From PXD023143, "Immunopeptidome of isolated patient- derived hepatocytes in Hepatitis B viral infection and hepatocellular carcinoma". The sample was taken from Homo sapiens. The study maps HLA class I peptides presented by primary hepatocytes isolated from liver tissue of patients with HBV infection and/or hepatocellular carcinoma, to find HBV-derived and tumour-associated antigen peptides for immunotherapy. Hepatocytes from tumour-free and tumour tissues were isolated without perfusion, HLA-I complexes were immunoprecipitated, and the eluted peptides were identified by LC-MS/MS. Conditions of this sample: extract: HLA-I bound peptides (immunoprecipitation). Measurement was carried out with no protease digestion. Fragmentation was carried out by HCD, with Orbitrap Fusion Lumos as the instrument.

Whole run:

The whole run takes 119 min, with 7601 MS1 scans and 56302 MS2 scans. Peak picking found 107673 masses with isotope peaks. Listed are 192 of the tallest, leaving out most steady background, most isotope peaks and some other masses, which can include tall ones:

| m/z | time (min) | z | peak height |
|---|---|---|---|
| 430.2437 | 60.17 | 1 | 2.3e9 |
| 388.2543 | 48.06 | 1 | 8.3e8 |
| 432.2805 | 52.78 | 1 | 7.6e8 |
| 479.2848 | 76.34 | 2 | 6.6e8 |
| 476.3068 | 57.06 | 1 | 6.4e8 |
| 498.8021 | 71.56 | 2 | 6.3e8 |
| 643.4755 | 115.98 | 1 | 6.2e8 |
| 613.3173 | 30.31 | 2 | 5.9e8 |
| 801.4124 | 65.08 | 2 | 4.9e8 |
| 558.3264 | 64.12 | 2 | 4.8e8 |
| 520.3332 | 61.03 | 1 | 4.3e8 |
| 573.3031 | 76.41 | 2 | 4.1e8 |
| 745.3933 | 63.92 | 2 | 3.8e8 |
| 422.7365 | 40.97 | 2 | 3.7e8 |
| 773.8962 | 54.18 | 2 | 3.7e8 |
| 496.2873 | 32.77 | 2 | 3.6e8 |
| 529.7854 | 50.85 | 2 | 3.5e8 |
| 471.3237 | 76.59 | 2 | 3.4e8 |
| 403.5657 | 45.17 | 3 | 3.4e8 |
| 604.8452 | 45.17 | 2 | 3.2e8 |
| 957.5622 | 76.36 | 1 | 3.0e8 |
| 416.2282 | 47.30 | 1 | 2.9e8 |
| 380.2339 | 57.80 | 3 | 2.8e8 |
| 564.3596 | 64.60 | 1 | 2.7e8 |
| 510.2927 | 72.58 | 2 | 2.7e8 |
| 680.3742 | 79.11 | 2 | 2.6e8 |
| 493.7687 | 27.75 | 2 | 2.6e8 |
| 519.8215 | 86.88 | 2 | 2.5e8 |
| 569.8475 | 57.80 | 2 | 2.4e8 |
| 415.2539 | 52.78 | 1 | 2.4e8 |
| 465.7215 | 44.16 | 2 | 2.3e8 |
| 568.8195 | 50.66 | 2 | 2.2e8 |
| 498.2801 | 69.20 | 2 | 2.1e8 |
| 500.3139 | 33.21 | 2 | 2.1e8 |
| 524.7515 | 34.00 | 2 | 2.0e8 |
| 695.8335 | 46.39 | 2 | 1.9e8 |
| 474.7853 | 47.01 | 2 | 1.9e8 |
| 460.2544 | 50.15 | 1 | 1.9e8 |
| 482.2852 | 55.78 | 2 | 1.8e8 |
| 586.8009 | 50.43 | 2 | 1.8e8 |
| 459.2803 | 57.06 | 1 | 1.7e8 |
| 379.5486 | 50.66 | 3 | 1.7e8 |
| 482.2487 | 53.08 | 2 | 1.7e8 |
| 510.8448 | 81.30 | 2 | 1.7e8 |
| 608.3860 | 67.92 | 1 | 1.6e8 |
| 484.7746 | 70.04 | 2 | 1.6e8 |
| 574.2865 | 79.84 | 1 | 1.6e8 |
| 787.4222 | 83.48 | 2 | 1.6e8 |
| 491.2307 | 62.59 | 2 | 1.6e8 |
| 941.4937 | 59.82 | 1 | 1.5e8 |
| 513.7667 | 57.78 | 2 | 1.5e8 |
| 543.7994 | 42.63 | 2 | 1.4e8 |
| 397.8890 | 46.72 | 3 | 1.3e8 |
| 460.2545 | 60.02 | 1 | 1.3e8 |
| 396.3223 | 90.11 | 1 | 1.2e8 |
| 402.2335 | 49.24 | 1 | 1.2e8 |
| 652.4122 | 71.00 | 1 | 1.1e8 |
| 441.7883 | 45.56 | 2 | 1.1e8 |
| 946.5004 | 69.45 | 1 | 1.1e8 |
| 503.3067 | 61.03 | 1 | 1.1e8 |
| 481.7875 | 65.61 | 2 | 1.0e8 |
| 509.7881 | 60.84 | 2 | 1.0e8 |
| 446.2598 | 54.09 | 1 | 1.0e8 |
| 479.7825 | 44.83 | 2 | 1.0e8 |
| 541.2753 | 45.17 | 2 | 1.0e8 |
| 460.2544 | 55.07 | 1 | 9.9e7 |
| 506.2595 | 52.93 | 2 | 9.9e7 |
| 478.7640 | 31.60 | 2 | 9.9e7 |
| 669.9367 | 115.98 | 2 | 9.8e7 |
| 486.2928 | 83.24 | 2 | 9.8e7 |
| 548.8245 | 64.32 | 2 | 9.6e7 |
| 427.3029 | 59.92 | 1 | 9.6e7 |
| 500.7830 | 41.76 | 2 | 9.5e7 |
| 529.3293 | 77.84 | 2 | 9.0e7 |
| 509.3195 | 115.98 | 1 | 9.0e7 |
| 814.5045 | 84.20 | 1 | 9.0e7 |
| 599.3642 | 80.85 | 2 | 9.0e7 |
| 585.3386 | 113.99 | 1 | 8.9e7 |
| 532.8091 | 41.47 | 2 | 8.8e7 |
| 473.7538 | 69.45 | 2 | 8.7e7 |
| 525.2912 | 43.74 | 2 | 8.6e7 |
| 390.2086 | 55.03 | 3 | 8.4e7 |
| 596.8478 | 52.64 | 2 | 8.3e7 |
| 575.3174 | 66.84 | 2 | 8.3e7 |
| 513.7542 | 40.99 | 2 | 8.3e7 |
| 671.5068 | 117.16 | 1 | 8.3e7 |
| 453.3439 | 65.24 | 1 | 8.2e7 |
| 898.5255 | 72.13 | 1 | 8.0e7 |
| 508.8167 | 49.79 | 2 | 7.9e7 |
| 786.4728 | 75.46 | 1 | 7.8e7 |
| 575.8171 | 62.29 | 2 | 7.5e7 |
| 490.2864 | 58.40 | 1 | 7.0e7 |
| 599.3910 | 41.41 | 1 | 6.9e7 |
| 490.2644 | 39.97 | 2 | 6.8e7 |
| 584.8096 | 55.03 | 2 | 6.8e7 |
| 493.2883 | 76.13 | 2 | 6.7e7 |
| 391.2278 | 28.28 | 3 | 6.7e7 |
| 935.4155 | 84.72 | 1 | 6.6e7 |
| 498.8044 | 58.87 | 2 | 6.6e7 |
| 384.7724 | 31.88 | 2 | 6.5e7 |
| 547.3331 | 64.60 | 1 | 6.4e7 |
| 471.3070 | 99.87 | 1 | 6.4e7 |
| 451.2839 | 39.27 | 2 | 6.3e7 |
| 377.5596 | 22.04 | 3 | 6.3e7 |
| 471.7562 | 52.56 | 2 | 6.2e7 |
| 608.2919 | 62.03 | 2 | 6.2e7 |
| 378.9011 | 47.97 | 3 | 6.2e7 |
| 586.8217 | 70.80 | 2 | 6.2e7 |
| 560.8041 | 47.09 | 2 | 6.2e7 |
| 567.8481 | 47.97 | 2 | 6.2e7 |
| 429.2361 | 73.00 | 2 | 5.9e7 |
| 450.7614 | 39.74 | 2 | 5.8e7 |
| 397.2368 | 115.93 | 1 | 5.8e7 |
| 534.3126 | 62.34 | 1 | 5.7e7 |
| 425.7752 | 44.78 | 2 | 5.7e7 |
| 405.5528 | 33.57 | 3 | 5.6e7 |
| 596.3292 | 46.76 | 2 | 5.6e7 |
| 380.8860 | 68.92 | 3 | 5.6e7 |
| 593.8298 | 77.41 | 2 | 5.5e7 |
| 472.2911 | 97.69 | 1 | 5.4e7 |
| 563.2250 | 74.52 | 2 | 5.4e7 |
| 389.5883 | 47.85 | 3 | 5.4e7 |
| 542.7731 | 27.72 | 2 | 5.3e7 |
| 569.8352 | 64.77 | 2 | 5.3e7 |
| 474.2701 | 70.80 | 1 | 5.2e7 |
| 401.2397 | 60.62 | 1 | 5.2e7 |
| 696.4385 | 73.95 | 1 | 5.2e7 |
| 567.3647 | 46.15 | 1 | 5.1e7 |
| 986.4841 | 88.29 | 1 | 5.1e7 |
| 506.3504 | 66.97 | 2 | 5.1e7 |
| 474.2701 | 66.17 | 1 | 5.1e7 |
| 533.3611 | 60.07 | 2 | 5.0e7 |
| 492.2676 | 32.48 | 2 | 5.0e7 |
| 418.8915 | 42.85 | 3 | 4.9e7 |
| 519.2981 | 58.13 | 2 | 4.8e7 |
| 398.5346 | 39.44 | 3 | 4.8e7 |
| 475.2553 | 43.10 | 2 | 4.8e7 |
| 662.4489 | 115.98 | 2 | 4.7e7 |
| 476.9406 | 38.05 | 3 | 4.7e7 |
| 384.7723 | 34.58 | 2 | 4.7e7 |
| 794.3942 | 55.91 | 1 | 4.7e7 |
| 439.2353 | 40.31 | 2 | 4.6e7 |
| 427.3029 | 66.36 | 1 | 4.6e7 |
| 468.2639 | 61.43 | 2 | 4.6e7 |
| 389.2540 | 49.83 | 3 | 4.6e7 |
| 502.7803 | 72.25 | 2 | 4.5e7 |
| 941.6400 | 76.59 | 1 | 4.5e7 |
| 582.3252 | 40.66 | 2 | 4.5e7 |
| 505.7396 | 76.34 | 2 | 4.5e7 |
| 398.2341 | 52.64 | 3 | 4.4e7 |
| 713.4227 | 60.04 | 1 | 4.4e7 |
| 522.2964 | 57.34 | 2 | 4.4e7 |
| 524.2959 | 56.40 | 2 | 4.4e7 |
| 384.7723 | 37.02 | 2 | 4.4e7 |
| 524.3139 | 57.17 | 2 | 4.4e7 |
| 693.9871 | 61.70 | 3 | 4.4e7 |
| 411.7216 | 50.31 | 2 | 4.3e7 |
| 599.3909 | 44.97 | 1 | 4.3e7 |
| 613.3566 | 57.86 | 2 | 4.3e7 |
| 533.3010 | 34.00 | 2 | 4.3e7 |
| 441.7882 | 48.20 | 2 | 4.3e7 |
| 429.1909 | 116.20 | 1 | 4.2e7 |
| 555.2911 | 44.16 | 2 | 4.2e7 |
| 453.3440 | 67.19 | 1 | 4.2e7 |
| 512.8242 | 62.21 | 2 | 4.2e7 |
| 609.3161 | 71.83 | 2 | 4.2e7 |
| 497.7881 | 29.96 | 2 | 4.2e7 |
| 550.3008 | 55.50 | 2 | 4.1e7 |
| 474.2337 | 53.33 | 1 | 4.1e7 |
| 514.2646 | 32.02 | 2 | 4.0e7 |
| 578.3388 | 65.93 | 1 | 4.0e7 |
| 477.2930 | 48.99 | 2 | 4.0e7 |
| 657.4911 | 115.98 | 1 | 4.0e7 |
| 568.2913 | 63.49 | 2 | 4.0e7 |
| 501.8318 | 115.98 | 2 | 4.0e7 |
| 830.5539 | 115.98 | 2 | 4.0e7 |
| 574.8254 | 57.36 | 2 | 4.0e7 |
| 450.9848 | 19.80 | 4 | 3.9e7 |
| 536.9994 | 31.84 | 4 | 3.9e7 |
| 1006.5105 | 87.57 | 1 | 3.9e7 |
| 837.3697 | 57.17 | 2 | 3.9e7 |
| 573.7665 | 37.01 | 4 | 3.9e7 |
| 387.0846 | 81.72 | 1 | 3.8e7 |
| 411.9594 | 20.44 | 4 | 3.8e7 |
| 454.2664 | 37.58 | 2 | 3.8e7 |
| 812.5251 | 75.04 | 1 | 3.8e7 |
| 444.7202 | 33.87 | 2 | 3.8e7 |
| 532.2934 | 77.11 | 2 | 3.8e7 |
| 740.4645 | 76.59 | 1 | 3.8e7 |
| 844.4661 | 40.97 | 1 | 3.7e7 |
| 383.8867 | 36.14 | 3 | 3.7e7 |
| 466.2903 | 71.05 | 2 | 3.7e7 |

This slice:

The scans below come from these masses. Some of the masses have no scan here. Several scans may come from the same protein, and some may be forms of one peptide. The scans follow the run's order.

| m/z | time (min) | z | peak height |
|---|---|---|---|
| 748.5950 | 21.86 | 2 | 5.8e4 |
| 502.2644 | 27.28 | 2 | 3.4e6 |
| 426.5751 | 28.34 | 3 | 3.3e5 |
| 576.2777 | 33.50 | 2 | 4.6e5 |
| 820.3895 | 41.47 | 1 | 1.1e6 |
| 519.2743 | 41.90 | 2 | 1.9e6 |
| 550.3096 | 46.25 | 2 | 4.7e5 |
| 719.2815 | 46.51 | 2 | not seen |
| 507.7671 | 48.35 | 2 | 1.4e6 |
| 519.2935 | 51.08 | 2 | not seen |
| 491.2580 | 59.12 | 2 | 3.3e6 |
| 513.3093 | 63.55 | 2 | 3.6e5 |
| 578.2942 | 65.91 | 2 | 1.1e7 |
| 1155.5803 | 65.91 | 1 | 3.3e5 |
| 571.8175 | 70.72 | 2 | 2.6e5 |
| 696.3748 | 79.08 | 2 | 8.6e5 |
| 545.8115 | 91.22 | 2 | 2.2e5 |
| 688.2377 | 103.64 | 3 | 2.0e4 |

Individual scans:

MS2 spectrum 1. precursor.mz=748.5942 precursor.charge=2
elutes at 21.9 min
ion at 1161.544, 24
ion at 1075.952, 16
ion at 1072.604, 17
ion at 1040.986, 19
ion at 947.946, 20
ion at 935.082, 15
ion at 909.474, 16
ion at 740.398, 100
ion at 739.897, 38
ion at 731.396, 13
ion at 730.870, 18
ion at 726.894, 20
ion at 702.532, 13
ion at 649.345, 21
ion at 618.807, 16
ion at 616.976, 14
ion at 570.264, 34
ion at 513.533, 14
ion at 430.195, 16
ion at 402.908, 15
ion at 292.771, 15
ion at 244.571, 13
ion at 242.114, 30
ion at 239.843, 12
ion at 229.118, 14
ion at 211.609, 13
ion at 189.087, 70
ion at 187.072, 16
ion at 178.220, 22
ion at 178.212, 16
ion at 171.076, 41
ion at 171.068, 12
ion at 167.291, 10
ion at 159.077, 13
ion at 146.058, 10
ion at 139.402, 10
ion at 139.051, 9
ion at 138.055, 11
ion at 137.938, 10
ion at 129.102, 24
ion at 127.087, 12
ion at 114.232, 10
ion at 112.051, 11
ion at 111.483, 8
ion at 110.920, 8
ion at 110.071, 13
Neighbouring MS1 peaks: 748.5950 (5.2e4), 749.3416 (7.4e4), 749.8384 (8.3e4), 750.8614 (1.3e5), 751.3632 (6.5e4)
Ion assignments: no ion series assigned
Putative IDs: unassigned

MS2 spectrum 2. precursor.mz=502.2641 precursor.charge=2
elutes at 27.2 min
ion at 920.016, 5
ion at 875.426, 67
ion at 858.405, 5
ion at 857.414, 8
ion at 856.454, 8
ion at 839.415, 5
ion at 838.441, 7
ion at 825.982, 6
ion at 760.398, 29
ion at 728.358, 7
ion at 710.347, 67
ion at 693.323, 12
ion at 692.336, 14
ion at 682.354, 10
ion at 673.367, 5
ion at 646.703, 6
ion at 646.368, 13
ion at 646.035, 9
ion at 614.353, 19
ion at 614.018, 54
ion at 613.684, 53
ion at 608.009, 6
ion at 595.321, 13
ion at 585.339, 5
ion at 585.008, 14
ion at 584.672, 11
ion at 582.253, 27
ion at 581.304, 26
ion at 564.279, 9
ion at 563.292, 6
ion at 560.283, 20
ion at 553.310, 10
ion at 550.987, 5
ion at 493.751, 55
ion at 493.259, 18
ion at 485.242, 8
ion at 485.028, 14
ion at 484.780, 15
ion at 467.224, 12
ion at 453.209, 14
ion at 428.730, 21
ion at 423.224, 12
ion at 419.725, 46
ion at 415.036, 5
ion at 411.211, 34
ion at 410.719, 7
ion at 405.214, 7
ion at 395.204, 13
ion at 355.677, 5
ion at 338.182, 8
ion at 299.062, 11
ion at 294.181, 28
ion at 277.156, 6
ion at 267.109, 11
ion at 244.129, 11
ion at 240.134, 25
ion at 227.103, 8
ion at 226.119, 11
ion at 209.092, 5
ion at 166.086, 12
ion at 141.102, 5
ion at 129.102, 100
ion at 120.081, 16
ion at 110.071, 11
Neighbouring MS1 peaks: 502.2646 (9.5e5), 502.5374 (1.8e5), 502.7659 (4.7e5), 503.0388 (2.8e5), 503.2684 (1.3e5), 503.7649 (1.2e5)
Ion assignments: 166.086 [y1 +F] | 294.181 [y2 +K] | 423.224 [y3 +E] | 560.283 [y4 +H] | 673.367 [y5 +L] | 760.398 [y6 +S] | 875.426 [y7 +D] | 244.129 [b2 +KD] | 581.304 [b5 +SLH] | 710.347 [b6 +E] | 355.677 [b6(2+)] | 838.441 [b7 +K] | 419.725 [b7(2+)] | 277.156 [y2-NH3] | 405.214 [y3-H2O] | 857.414 [y7-H2O] | 858.405 [y7-NH3] | 226.119 [b2-H2O] | 227.103 [b2-NH3] | 563.292 [b5-H2O] | 564.279 [b5-NH3] | 692.336 [b6-H2O] | 693.323 [b6-NH3] | 410.719 [b7-H2O(2+)] | 411.211 [b7-NH3(2+)] | 553.310 [a5] | 682.354 [a6] | 493.259 [precursor-H2O(2+)] | 493.751 [precursor-NH3(2+)] | 267.109 [int(HE)] | 338.182 [int(SLH)] | 395.204 [int(HEK)] | 453.209 [int(DSLH)] | 467.224 [int(SLHE)] | 110.071 [imm(H)] | 120.081 [imm(F)]
Putative IDs:
1. KDSLHEKF (confidence 99%)

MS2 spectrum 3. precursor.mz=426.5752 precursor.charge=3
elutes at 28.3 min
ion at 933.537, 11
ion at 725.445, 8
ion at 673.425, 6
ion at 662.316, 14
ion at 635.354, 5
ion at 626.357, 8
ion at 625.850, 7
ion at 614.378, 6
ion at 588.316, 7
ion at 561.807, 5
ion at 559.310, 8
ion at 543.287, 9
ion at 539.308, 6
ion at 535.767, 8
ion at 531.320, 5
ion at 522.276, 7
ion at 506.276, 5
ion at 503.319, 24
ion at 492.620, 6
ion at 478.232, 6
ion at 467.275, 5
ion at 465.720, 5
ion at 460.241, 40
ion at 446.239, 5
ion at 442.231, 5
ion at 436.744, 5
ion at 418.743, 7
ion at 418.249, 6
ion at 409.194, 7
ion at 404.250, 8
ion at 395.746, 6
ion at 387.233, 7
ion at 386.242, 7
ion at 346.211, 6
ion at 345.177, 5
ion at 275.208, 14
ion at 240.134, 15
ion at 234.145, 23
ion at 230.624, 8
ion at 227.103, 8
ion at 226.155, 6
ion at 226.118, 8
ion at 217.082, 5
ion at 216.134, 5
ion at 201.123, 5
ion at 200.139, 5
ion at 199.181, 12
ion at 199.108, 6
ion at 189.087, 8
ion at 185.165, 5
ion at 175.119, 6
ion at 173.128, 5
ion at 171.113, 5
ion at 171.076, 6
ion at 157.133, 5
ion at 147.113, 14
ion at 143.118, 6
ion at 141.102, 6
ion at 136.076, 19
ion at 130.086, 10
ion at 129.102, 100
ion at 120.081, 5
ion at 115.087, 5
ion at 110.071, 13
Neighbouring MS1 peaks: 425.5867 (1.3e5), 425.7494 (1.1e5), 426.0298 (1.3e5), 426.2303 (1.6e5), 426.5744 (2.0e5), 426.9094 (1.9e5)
Ion assignments: 147.113 [y1 +K] | 275.208 [y2 +K] | 404.250 [y3 +E] | 503.319 [y4 +V] | 673.425 [y6 +GI] | 933.537 [y8 +PY] | 467.275 [y8(2+)] | 531.320 [y9(2+) +K] | 217.082 [b2 +SE] | 345.177 [b3 +K] | 442.231 [b4 +P] | 662.316 [b6 +YG] | 129.102 [y1-H2O] | 130.086 [y1-NH3] | 386.242 [y3-H2O] | 189.087 [a2] | 446.239 [int(KPYG)] | 136.076 [imm(Y)]
Putative IDs:
1. SEKPYGIVEKK (confidence 99%)

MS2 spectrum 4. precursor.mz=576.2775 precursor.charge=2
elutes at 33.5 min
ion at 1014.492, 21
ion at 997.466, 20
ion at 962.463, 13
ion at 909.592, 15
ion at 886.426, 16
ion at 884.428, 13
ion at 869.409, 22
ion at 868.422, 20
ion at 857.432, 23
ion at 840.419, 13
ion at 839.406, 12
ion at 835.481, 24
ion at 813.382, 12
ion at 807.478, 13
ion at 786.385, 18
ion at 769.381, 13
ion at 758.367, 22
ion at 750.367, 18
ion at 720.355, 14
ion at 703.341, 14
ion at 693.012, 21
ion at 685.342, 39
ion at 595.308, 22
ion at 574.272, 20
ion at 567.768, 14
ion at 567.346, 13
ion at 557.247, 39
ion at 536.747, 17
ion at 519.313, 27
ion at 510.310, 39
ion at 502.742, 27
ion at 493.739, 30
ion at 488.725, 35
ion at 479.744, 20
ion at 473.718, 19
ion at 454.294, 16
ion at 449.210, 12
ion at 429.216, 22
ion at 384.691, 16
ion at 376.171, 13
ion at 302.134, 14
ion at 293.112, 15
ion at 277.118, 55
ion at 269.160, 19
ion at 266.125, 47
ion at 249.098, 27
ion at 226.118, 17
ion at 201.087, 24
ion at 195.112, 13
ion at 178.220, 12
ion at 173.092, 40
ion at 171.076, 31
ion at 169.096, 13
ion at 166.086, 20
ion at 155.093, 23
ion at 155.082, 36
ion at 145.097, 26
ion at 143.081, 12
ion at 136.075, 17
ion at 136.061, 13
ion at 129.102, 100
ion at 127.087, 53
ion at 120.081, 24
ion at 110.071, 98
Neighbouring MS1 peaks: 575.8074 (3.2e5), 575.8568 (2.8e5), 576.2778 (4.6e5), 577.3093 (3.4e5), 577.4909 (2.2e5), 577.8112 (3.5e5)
Ion assignments: 166.086 [y1 +F] | 595.308 [y5] | 758.367 [y6 +Y] | 886.426 [y7 +Q] | 1014.492 [y8 +Q] | 266.125 [b2 +HQ] | 557.247 [b4 +QY] | 685.342 [b5 +K] | 786.385 [b6 +T] | 857.432 [b7 +A] | 429.216 [b7(2+)] | 493.739 [b8(2+) +E] | 277.118 [y2-H2O] | 868.422 [y7-H2O] | 869.409 [y7-NH3] | 997.466 [y8-NH3] | 249.098 [b2-NH3] | 376.171 [b3-H2O] | 384.691 [b6-H2O(2+)] | 567.768 [precursor-NH3(2+)] | 145.097 [int(TA-CO)] | 155.082 [int(TA-H2O)] | 173.092 [int(TA)] | 201.087 [int(AE)] | 302.134 [int(TAE)] | 110.071 [imm(H)] | 120.081 [imm(F)] | 136.075 [imm(Y)]
Putative IDs:
1. HQQYKTAEF (confidence 99%)

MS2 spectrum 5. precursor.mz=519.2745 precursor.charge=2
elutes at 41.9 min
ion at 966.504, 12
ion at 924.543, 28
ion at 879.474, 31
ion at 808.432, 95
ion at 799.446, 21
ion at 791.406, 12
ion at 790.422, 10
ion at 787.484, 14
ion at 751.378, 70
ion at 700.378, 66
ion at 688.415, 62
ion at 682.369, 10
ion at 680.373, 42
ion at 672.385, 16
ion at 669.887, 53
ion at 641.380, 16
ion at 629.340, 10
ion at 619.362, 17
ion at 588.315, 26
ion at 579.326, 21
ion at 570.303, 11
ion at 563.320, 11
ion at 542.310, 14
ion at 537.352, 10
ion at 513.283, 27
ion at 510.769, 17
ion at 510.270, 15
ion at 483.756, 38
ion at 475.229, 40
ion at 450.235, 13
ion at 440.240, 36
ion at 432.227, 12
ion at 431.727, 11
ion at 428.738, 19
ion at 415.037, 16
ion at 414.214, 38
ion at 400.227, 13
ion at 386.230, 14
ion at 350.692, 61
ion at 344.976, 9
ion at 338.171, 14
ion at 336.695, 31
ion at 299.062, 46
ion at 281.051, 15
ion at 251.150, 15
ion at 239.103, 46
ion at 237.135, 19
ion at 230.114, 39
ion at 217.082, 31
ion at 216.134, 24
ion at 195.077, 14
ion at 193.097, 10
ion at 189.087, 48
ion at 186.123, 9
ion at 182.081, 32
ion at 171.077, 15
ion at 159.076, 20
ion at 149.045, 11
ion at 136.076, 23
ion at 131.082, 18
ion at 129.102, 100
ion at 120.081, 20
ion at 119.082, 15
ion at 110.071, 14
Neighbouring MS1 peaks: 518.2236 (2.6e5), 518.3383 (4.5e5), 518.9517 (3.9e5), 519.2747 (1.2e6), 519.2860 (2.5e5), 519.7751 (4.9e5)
Ion assignments: 182.081 [y1 +Y] | 239.103 [y2 +G] | 338.171 [y3 +V] | 475.229 [y4 +H] | 588.315 [y5 +L] | 751.378 [y6 +Y] | 879.474 [y7 +K] | 440.240 [y7(2+)] | 966.504 [y8 +S] | 483.756 [y8(2+)] | 159.076 [b2 +AS] | 450.235 [b4 +KY] | 563.320 [b5 +L] | 700.378 [b6 +H] | 350.692 [b6(2+)] | 799.446 [b7 +V] | 400.227 [b7(2+)] | 428.738 [b8(2+) +G] | 431.727 [y7-NH3(2+)] | 432.227 [b4-H2O] | 682.369 [b6-H2O] | 131.082 [a2] | 672.385 [a6] | 510.270 [precursor-H2O(2+)] | 216.134 [int(SK)] | 237.135 [int(HV)] | 251.150 [int(LH)] | 414.214 [int(YLH)] | 513.283 [int(YLHV)] | 542.310 [int(KYLH)] | 110.071 [imm(H)] | 136.076 [imm(Y)] | 510.769 [precursor-H2O(2+) M+1]
Putative IDs:
1. ASKYLHVGY (confidence 99%)

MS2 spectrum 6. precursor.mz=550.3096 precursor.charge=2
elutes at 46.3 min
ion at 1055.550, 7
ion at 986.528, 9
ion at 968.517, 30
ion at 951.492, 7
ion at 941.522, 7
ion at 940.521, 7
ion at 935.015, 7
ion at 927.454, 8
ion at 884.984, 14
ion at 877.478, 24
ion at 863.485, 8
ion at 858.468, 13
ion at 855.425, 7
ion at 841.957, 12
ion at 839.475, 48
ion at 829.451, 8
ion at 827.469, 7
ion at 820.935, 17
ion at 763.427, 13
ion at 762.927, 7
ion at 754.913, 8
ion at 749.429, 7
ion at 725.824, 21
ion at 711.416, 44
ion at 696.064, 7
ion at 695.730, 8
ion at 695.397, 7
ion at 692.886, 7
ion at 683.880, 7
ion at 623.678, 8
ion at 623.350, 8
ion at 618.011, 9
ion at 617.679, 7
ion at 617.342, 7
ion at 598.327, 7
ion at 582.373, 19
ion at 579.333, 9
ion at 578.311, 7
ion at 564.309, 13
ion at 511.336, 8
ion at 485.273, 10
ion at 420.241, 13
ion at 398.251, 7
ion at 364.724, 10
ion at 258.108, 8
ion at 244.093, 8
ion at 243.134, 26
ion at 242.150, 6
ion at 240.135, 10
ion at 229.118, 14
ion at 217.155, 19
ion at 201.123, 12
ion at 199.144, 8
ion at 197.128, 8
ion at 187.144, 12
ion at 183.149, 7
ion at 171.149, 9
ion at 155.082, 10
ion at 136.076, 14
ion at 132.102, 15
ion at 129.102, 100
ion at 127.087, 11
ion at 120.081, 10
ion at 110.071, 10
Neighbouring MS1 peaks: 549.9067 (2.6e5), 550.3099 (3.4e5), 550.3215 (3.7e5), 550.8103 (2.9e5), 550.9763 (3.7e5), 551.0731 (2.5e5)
Ion assignments: 132.102 [y1 +L] | 858.468 [y7] | 986.528 [y8 +Q] | 242.150 [b2 +IQ] | 398.251 [b3 +R] | 511.336 [b4 +I] | 582.373 [b5 +A] | 711.416 [b6 +E] | 839.475 [b7 +Q] | 420.241 [b7(2+)] | 968.517 [b8 +E] | 243.134 [y2-H2O] | 951.492 [b8-NH3] | 940.521 [a8] | 941.522 [a8 M+1]
Putative IDs:
1. IQRIAEQEL (confidence 99%)

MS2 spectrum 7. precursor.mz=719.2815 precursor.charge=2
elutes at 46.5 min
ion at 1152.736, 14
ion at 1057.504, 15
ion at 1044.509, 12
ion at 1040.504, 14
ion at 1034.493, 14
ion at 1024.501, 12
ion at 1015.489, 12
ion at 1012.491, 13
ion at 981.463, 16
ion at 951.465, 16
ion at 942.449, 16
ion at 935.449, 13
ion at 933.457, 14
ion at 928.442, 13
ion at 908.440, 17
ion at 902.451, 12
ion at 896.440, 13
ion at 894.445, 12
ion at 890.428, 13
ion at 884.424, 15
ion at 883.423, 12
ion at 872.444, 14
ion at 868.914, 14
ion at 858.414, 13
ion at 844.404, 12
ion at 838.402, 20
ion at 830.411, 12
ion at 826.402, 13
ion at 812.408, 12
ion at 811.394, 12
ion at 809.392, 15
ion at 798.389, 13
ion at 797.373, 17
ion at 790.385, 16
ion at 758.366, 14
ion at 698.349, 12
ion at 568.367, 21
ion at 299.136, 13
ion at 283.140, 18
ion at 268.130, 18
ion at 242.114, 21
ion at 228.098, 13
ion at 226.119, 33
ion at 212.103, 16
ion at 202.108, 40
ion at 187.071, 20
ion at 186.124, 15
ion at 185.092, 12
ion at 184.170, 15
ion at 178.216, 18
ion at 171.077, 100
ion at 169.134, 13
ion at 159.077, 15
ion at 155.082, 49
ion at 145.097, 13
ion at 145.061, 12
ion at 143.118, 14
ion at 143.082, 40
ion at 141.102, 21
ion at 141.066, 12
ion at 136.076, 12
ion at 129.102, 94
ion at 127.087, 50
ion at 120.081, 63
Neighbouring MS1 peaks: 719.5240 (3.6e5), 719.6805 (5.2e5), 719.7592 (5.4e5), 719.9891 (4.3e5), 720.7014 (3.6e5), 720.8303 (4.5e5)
Ion assignments: no ion series assigned
Putative IDs: unknown

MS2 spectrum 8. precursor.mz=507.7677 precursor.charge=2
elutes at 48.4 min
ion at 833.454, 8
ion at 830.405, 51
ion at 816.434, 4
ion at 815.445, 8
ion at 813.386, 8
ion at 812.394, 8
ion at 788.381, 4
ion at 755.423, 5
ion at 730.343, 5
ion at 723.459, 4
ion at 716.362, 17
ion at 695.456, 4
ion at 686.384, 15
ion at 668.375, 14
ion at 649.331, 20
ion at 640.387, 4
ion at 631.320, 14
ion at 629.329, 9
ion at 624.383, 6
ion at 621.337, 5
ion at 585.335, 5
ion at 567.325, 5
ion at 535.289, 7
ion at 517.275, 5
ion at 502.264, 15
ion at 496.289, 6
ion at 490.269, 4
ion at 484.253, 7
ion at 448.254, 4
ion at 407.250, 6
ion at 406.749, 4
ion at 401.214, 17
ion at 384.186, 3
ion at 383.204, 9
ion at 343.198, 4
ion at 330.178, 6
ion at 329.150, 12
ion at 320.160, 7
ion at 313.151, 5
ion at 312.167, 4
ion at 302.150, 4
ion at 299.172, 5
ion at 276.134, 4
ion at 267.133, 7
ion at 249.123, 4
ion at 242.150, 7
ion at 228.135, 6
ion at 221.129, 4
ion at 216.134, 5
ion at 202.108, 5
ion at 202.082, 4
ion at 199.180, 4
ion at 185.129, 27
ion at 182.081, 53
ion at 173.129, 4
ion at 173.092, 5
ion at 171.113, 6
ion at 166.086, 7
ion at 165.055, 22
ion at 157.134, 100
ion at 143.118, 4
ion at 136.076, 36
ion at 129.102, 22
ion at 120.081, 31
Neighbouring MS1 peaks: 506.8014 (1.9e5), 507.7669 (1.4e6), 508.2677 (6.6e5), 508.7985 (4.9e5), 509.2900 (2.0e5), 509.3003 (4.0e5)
Ion assignments: 182.081 [y1 +Y] | 329.150 [y2 +F] | 629.329 [y5 +KAT] | 716.362 [y6 +S] | 830.405 [y7 +N] | 185.129 [b2 +AL] | 299.172 [b3 +N] | 585.335 [b6 +SKA] | 686.384 [b7 +T] | 833.454 [b8 +F] | 812.394 [y7-H2O] | 813.386 [y7-NH3] | 496.289 [b5-H2O] | 567.325 [b6-H2O] | 668.375 [b7-H2O] | 815.445 [b8-H2O] | 157.134 [a2] | 173.092 [int(AT)] | 202.082 [int(NS)] | 216.134 [int(SK)] | 221.129 [int(TF-CO)] | 228.135 [int(LN)] | 249.123 [int(TF)] | 302.150 [int(ATF-H2O)] | 312.167 [int(NSK-H2O)] | 320.160 [int(ATF)] | 330.178 [int(NSK)] | 401.214 [int(NSKA)] | 448.254 [int(KATF)] | 120.081 [imm(F)] | 136.076 [imm(Y)]
Putative IDs:
1. ALNSKATFY (confidence 99%)

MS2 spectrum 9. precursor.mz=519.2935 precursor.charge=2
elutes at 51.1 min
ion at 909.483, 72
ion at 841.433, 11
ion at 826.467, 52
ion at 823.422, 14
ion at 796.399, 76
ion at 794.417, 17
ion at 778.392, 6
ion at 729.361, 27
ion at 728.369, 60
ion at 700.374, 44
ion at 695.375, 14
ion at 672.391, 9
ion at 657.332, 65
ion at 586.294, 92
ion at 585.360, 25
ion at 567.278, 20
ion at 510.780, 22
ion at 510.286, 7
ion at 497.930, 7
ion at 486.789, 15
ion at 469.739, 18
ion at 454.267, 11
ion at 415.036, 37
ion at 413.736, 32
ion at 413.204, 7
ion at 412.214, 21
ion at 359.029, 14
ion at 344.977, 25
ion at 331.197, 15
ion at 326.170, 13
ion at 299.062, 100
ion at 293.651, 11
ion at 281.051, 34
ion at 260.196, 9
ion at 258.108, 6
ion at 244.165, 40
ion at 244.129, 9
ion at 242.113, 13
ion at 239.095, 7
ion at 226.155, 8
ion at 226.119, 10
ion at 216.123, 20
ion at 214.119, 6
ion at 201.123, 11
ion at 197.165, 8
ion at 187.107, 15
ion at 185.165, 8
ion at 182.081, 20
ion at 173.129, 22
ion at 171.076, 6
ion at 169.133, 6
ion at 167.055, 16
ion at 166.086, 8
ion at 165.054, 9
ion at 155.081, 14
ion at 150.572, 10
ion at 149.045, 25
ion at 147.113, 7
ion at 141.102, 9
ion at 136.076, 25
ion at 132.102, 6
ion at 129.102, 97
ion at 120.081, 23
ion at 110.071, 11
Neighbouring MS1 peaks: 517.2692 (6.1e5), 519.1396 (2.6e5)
Ion assignments: 147.113 [y1 +K] | 244.165 [y2 +P] | 331.197 [y3 +S] | 796.399 [y7] | 909.483 [y8 +L] | 794.417 [b7] | 129.102 [y1-H2O] | 226.155 [y2-H2O] | 778.392 [y7-H2O] | 510.286 [precursor-H2O(2+)] | 510.780 [precursor-NH3(2+)] | 120.081 [imm(F)]
Putative IDs:
1. KLGNFFSPK (confidence 99%)

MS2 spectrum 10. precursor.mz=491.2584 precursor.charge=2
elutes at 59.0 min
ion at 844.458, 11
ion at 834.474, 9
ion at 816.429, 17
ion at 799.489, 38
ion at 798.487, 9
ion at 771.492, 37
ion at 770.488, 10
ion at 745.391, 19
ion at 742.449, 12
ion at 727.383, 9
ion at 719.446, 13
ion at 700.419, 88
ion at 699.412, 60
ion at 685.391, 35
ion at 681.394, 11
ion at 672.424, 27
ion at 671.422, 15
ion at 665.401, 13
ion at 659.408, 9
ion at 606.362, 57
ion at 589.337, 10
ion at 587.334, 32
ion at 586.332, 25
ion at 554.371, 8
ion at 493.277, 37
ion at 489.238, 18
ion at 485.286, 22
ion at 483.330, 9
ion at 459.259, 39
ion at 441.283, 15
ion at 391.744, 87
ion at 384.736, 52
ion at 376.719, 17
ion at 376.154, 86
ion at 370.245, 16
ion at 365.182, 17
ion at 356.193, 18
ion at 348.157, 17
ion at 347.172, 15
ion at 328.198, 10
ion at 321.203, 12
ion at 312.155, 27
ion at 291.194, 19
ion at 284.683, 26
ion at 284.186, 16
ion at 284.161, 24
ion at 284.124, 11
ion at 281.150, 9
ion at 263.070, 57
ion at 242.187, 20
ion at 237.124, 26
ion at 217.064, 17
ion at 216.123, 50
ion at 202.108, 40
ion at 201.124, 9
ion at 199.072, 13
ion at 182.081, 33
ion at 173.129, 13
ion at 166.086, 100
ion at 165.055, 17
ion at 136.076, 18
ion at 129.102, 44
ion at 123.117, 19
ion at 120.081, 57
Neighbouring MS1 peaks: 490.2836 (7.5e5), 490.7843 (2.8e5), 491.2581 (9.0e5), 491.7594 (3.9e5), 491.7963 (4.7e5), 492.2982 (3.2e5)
Ion assignments: 166.086 [y1 +F] | 237.124 [y2 +A] | 365.182 [y3 +Q] | 493.277 [y4 +K] | 606.362 [y5 +L] | 719.446 [y6 +I] | 834.474 [y7 +D] | 263.070 [b2 +M(+15.99)D] | 376.154 [b3 +I] | 489.238 [b4 +L] | 745.391 [b6 +KQ] | 816.429 [b7 +A] | 347.172 [y3-H2O] | 589.337 [y5-NH3] | 199.072 [b2-CH4SO] | 312.155 [b3-CH4SO] | 681.394 [b6-CH4SO] | 727.383 [b6-H2O] | 348.157 [a3] | 459.259 [precursor-CH4SO(2+)] | 328.198 [int(KQA)] | 370.245 [int(LKQ)] | 441.283 [int(LKQA)] | 483.330 [int(ILKQ)] | 120.081 [imm(F)]
Putative IDs:
1. M(+15.99)DILKQAF (confidence 99%)

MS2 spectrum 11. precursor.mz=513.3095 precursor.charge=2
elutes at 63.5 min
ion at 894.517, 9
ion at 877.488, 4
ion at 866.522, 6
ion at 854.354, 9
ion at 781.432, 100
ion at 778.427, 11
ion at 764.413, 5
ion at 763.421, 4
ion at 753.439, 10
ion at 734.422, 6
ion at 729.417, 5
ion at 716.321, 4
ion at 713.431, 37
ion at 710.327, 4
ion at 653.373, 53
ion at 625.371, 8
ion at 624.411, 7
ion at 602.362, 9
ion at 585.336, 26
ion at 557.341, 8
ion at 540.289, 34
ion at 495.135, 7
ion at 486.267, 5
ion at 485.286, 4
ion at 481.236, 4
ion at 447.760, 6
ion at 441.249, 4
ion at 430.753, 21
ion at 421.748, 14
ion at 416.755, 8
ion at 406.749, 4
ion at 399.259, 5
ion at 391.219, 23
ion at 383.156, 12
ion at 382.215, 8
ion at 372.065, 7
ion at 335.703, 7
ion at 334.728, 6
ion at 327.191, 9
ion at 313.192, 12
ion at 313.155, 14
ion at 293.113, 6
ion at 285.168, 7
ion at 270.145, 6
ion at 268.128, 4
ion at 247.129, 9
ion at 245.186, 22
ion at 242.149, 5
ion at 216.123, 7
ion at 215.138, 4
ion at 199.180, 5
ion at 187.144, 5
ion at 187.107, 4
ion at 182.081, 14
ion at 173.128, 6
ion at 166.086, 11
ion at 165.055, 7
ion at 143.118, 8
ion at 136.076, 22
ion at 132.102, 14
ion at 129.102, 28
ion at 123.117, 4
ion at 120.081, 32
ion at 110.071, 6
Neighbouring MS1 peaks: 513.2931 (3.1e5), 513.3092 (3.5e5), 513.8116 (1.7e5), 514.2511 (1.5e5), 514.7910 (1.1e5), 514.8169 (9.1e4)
Ion assignments: 132.102 [y1 +L] | 245.186 [y2 +L] | 285.168 [b2 +QR] | 540.289 [b5 +PSA] | 653.373 [b6 +I] | 327.191 [b6(2+)] | 781.432 [b7 +Q] | 391.219 [b7(2+)] | 894.517 [b8 +L] | 447.760 [b8(2+)] | 763.421 [b7-H2O] | 764.413 [b7-NH3] | 877.488 [b8-NH3] | 753.439 [a7] | 866.522 [a8]
Putative IDs:
1. QRPSAIQLL (confidence 98%)

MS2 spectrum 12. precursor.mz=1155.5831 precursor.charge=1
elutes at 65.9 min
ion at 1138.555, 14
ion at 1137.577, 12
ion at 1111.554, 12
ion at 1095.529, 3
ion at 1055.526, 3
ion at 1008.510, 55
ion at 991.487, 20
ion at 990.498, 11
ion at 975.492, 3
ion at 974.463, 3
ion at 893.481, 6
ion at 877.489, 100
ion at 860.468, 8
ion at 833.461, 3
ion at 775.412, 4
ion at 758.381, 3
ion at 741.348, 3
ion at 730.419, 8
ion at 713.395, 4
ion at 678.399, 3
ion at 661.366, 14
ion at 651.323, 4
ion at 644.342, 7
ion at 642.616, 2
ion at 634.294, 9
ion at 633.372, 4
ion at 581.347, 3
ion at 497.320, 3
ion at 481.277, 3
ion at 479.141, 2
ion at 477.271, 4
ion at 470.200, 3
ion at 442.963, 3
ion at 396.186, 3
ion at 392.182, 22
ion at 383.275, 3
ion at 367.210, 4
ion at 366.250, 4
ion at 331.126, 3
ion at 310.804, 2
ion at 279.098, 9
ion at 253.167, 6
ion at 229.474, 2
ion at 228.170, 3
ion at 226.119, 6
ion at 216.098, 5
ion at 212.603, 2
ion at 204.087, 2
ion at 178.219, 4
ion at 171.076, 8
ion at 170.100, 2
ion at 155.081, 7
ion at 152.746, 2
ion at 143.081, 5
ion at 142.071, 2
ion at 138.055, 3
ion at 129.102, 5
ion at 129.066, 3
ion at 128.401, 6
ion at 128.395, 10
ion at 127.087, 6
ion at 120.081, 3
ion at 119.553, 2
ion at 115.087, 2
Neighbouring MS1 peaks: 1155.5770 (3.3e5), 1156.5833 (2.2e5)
Ion assignments: 651.323 [y5] | 877.489 [y7 +LL] | 279.098 [b2 +YD] | 392.182 [b3 +L] | 661.366 [b5 +LR] | 775.412 [b6 +N] | 990.498 [b8 +TN] | 634.294 [y5-NH3] | 860.468 [y7-NH3] | 975.492 [y8-NH3] | 644.342 [b5-NH3] | 758.381 [b6-NH3] | 633.372 [a5] | 1137.577 [precursor-H2O] | 1138.555 [precursor-NH3] | 216.098 [int(NT)] | 383.275 [int(LLR)] | 497.320 [int(LLRN)] | 120.081 [imm(F)]
Putative IDs:
1. YDLLRNTNF (confidence 99%)

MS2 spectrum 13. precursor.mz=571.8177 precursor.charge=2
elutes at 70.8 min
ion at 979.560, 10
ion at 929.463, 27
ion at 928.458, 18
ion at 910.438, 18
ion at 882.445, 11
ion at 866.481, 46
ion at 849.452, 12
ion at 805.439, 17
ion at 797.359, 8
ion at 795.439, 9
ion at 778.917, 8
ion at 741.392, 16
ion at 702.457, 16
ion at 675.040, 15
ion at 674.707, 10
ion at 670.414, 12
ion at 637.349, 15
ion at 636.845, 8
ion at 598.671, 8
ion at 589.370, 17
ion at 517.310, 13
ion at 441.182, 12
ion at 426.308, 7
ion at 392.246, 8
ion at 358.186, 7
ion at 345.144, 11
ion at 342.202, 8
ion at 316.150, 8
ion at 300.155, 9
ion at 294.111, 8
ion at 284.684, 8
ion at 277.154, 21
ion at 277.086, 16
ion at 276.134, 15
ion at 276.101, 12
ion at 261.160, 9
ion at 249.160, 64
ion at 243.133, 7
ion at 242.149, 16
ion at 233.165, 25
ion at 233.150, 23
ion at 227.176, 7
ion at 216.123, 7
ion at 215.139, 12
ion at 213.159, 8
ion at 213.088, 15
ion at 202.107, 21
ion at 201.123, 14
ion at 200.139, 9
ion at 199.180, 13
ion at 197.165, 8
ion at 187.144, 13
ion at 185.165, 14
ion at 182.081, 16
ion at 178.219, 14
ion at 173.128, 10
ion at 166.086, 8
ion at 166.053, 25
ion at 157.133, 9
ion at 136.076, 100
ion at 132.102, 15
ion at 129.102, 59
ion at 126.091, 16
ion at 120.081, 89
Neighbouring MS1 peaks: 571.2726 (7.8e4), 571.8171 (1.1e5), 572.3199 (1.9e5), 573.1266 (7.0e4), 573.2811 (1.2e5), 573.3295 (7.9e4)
Ion assignments: 166.053 [y1 +M(+15.99)] | 294.111 [y2 +Q] | 441.182 [y3 +F] | 795.439 [y6 +KLI] | 866.481 [y7 +A] | 979.560 [y8 +L] | 277.154 [b2 +YL] | 589.370 [b5 +AKL] | 702.457 [b6 +I] | 276.101 [y2-H2O] | 277.086 [y2-NH3] | 849.452 [y7-NH3] | 249.160 [a2] | 199.180 [int(LI-CO)] | 200.139 [int(AK)] | 227.176 [int(LI)] | 233.165 [int(IF-CO)] | 261.160 [int(IF)] | 276.134 [int(FQ)] | 426.308 [int(LAKL)] | 120.081 [imm(F)] | 136.076 [imm(Y)]
Putative IDs:
1. YLAKLIFQM(+15.99) (confidence 99%)

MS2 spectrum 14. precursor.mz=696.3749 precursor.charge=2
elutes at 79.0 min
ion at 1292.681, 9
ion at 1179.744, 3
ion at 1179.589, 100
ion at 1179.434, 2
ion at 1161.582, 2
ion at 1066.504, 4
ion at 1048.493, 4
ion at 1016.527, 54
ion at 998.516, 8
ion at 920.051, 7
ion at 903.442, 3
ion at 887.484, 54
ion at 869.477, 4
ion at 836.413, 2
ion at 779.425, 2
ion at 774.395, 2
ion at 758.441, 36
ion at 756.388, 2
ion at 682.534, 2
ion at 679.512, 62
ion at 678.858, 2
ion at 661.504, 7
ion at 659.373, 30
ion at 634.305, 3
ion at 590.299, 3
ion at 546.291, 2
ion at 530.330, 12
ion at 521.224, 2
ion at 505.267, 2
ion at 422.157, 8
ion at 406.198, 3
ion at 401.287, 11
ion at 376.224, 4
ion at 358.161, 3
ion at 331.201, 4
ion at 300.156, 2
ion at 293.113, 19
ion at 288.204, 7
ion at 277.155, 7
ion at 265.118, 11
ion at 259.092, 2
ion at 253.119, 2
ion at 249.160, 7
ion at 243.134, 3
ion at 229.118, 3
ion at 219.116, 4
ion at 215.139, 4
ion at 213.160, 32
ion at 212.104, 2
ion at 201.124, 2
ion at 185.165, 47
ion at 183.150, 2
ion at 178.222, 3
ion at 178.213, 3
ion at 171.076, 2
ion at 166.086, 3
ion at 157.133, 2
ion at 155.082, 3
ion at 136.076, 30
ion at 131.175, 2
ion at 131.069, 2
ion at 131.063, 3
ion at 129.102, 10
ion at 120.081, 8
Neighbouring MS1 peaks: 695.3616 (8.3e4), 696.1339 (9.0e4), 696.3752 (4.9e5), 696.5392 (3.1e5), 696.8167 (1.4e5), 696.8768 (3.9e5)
Ion assignments: 288.204 [y2 +RL] | 401.287 [y3 +L] | 530.330 [y4 +E] | 659.373 [y5 +E] | 758.441 [y6 +V] | 887.484 [y7 +E] | 1016.527 [y8 +E] | 1179.589 [y9 +Y] | 590.299 [y9(2+)] | 1292.681 [y10 +L] | 213.160 [b2 +VL] | 376.224 [b3 +Y] | 505.267 [b4 +E] | 634.305 [b5 +E] | 869.477 [y7-H2O] | 998.516 [y8-H2O] | 1161.582 [y9-H2O] | 185.165 [a2] | 201.124 [int(EV-CO)] | 215.139 [int(EL-CO)] | 229.118 [int(EV)] | 243.134 [int(EL)] | 249.160 [int(LY-CO)] | 259.092 [int(EE)] | 265.118 [int(YE-CO)] | 277.155 [int(LY)] | 293.113 [int(YE)] | 358.161 [int(EEV)] | 406.198 [int(LYE)] | 422.157 [int(YEE)] | 521.224 [int(YEEV)] | 136.076 [imm(Y)]
Putative IDs:
1. VLYEEVEELRL (confidence 99%)

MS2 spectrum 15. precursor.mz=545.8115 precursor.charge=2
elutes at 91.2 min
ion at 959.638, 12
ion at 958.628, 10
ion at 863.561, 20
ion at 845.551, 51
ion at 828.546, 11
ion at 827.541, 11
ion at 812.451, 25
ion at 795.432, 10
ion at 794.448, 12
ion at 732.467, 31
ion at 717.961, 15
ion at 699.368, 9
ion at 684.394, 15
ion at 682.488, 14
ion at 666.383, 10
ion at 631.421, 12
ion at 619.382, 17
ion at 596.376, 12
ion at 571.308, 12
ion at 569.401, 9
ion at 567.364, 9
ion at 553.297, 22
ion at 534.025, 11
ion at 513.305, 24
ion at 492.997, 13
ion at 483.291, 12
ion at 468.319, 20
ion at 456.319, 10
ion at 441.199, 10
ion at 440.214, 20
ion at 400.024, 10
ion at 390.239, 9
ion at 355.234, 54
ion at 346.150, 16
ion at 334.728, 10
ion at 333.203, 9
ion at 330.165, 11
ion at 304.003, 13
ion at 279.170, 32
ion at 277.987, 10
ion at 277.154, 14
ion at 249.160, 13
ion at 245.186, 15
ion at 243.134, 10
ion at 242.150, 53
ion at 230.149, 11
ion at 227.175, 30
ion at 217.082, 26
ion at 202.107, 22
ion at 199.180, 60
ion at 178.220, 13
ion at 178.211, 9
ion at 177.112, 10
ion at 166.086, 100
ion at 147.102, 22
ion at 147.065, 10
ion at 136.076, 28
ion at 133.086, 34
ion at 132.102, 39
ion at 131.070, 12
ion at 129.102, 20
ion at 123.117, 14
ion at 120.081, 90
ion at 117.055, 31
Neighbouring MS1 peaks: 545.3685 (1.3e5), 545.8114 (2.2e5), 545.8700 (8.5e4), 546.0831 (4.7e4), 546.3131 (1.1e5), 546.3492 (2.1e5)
Ion assignments: 166.086 [y1 +F] | 279.170 [y2 +L] | 242.150 [b2 +IQ] | 355.234 [b3 +L] | 468.319 [b4 +L] | 596.376 [b5 +Q] | 812.451 [b7 +SE] | 666.383 [b6-NH3] | 794.448 [b7-H2O] | 795.432 [b7-NH3] | 330.165 [int(SEL)] | 483.291 [int(QLLQ)] | 120.081 [imm(F)]
Putative IDs:
1. IQLLQSELF (confidence 95%)

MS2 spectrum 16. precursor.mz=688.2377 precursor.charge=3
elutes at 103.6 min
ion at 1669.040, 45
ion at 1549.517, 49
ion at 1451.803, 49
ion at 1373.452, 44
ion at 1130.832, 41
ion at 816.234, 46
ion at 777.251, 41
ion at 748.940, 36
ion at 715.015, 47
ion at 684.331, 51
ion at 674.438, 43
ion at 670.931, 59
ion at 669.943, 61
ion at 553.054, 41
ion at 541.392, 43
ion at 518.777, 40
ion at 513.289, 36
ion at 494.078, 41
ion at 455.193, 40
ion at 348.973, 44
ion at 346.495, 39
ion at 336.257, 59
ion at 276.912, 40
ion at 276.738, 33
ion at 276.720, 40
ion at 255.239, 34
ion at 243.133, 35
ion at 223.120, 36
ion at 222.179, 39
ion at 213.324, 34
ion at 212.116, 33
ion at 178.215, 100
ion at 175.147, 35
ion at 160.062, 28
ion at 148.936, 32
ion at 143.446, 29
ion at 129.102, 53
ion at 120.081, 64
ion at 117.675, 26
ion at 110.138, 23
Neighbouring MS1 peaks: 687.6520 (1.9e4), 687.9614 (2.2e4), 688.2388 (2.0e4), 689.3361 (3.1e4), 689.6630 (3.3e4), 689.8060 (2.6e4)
Ion assignments: no ion series assigned
Putative IDs: not identified

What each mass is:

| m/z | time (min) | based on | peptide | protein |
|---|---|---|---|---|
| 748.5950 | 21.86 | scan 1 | unlabelled | - |
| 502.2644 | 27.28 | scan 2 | KDSLHEKF | IQGAP1 |
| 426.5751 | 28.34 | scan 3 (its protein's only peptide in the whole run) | SEKPYGIVEKK | NDUFB6 (rests on one peptide) |
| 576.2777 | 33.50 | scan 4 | HQQYKTAEF | EPSTI1 |
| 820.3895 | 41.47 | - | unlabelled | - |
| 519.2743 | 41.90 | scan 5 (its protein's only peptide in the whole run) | ASKYLHVGY | SNX2 (rests on one peptide) |
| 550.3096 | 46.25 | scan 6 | IQRIAEQEL | EPSTI1 |
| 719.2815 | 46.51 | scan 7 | unlabelled | - |
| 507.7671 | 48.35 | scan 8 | ALNSKATFY | IQGAP1 |
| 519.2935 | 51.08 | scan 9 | KLGNFFSPK | IQGAP1 |
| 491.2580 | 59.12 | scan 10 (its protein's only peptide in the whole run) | M(+15.99)DILKQAF | CC2D1A (rests on one peptide) |
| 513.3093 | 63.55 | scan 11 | QRPSAIQLL | EIF2AK1 |
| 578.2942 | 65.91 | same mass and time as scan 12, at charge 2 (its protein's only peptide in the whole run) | YDLLRNTNF | DYRK1A (rests on one peptide) |
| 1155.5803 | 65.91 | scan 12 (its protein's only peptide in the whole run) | YDLLRNTNF | DYRK1A (rests on one peptide) |
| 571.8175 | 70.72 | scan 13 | YLAKLIFQM(+15.99) | IQGAP1 (or a close relative) |
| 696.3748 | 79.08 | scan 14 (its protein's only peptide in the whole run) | VLYEEVEELRL | FREM2 (rests on one peptide) |
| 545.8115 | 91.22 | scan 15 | IQLLQSELF | EIF2AK1 |
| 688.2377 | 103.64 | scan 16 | unlabelled | - |

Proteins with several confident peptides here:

- Scans 2, 8, 9 and 13: 4 peptides of Ras GTPase-activating-like protein IQGAP1 (IQGAP1, P46940). These scans cover residues 80-88, 985-993, 1168-1175 and 1512-1520 of its 1657 residues. 1 of the peptides could also come from a close relative.
- Scans 4 and 6: 2 peptides of Epithelial-stromal interaction protein 1 (EPSTI1, Q96J88). These scans cover residues 80-88 and 185-193 of its 318 residues.
- Scans 11 and 15: 2 peptides of Eukaryotic translation initiation factor 2-alpha kinase 1 (EIF2AK1, Q9BQI3). These scans cover residues 570-583 of its 630 residues.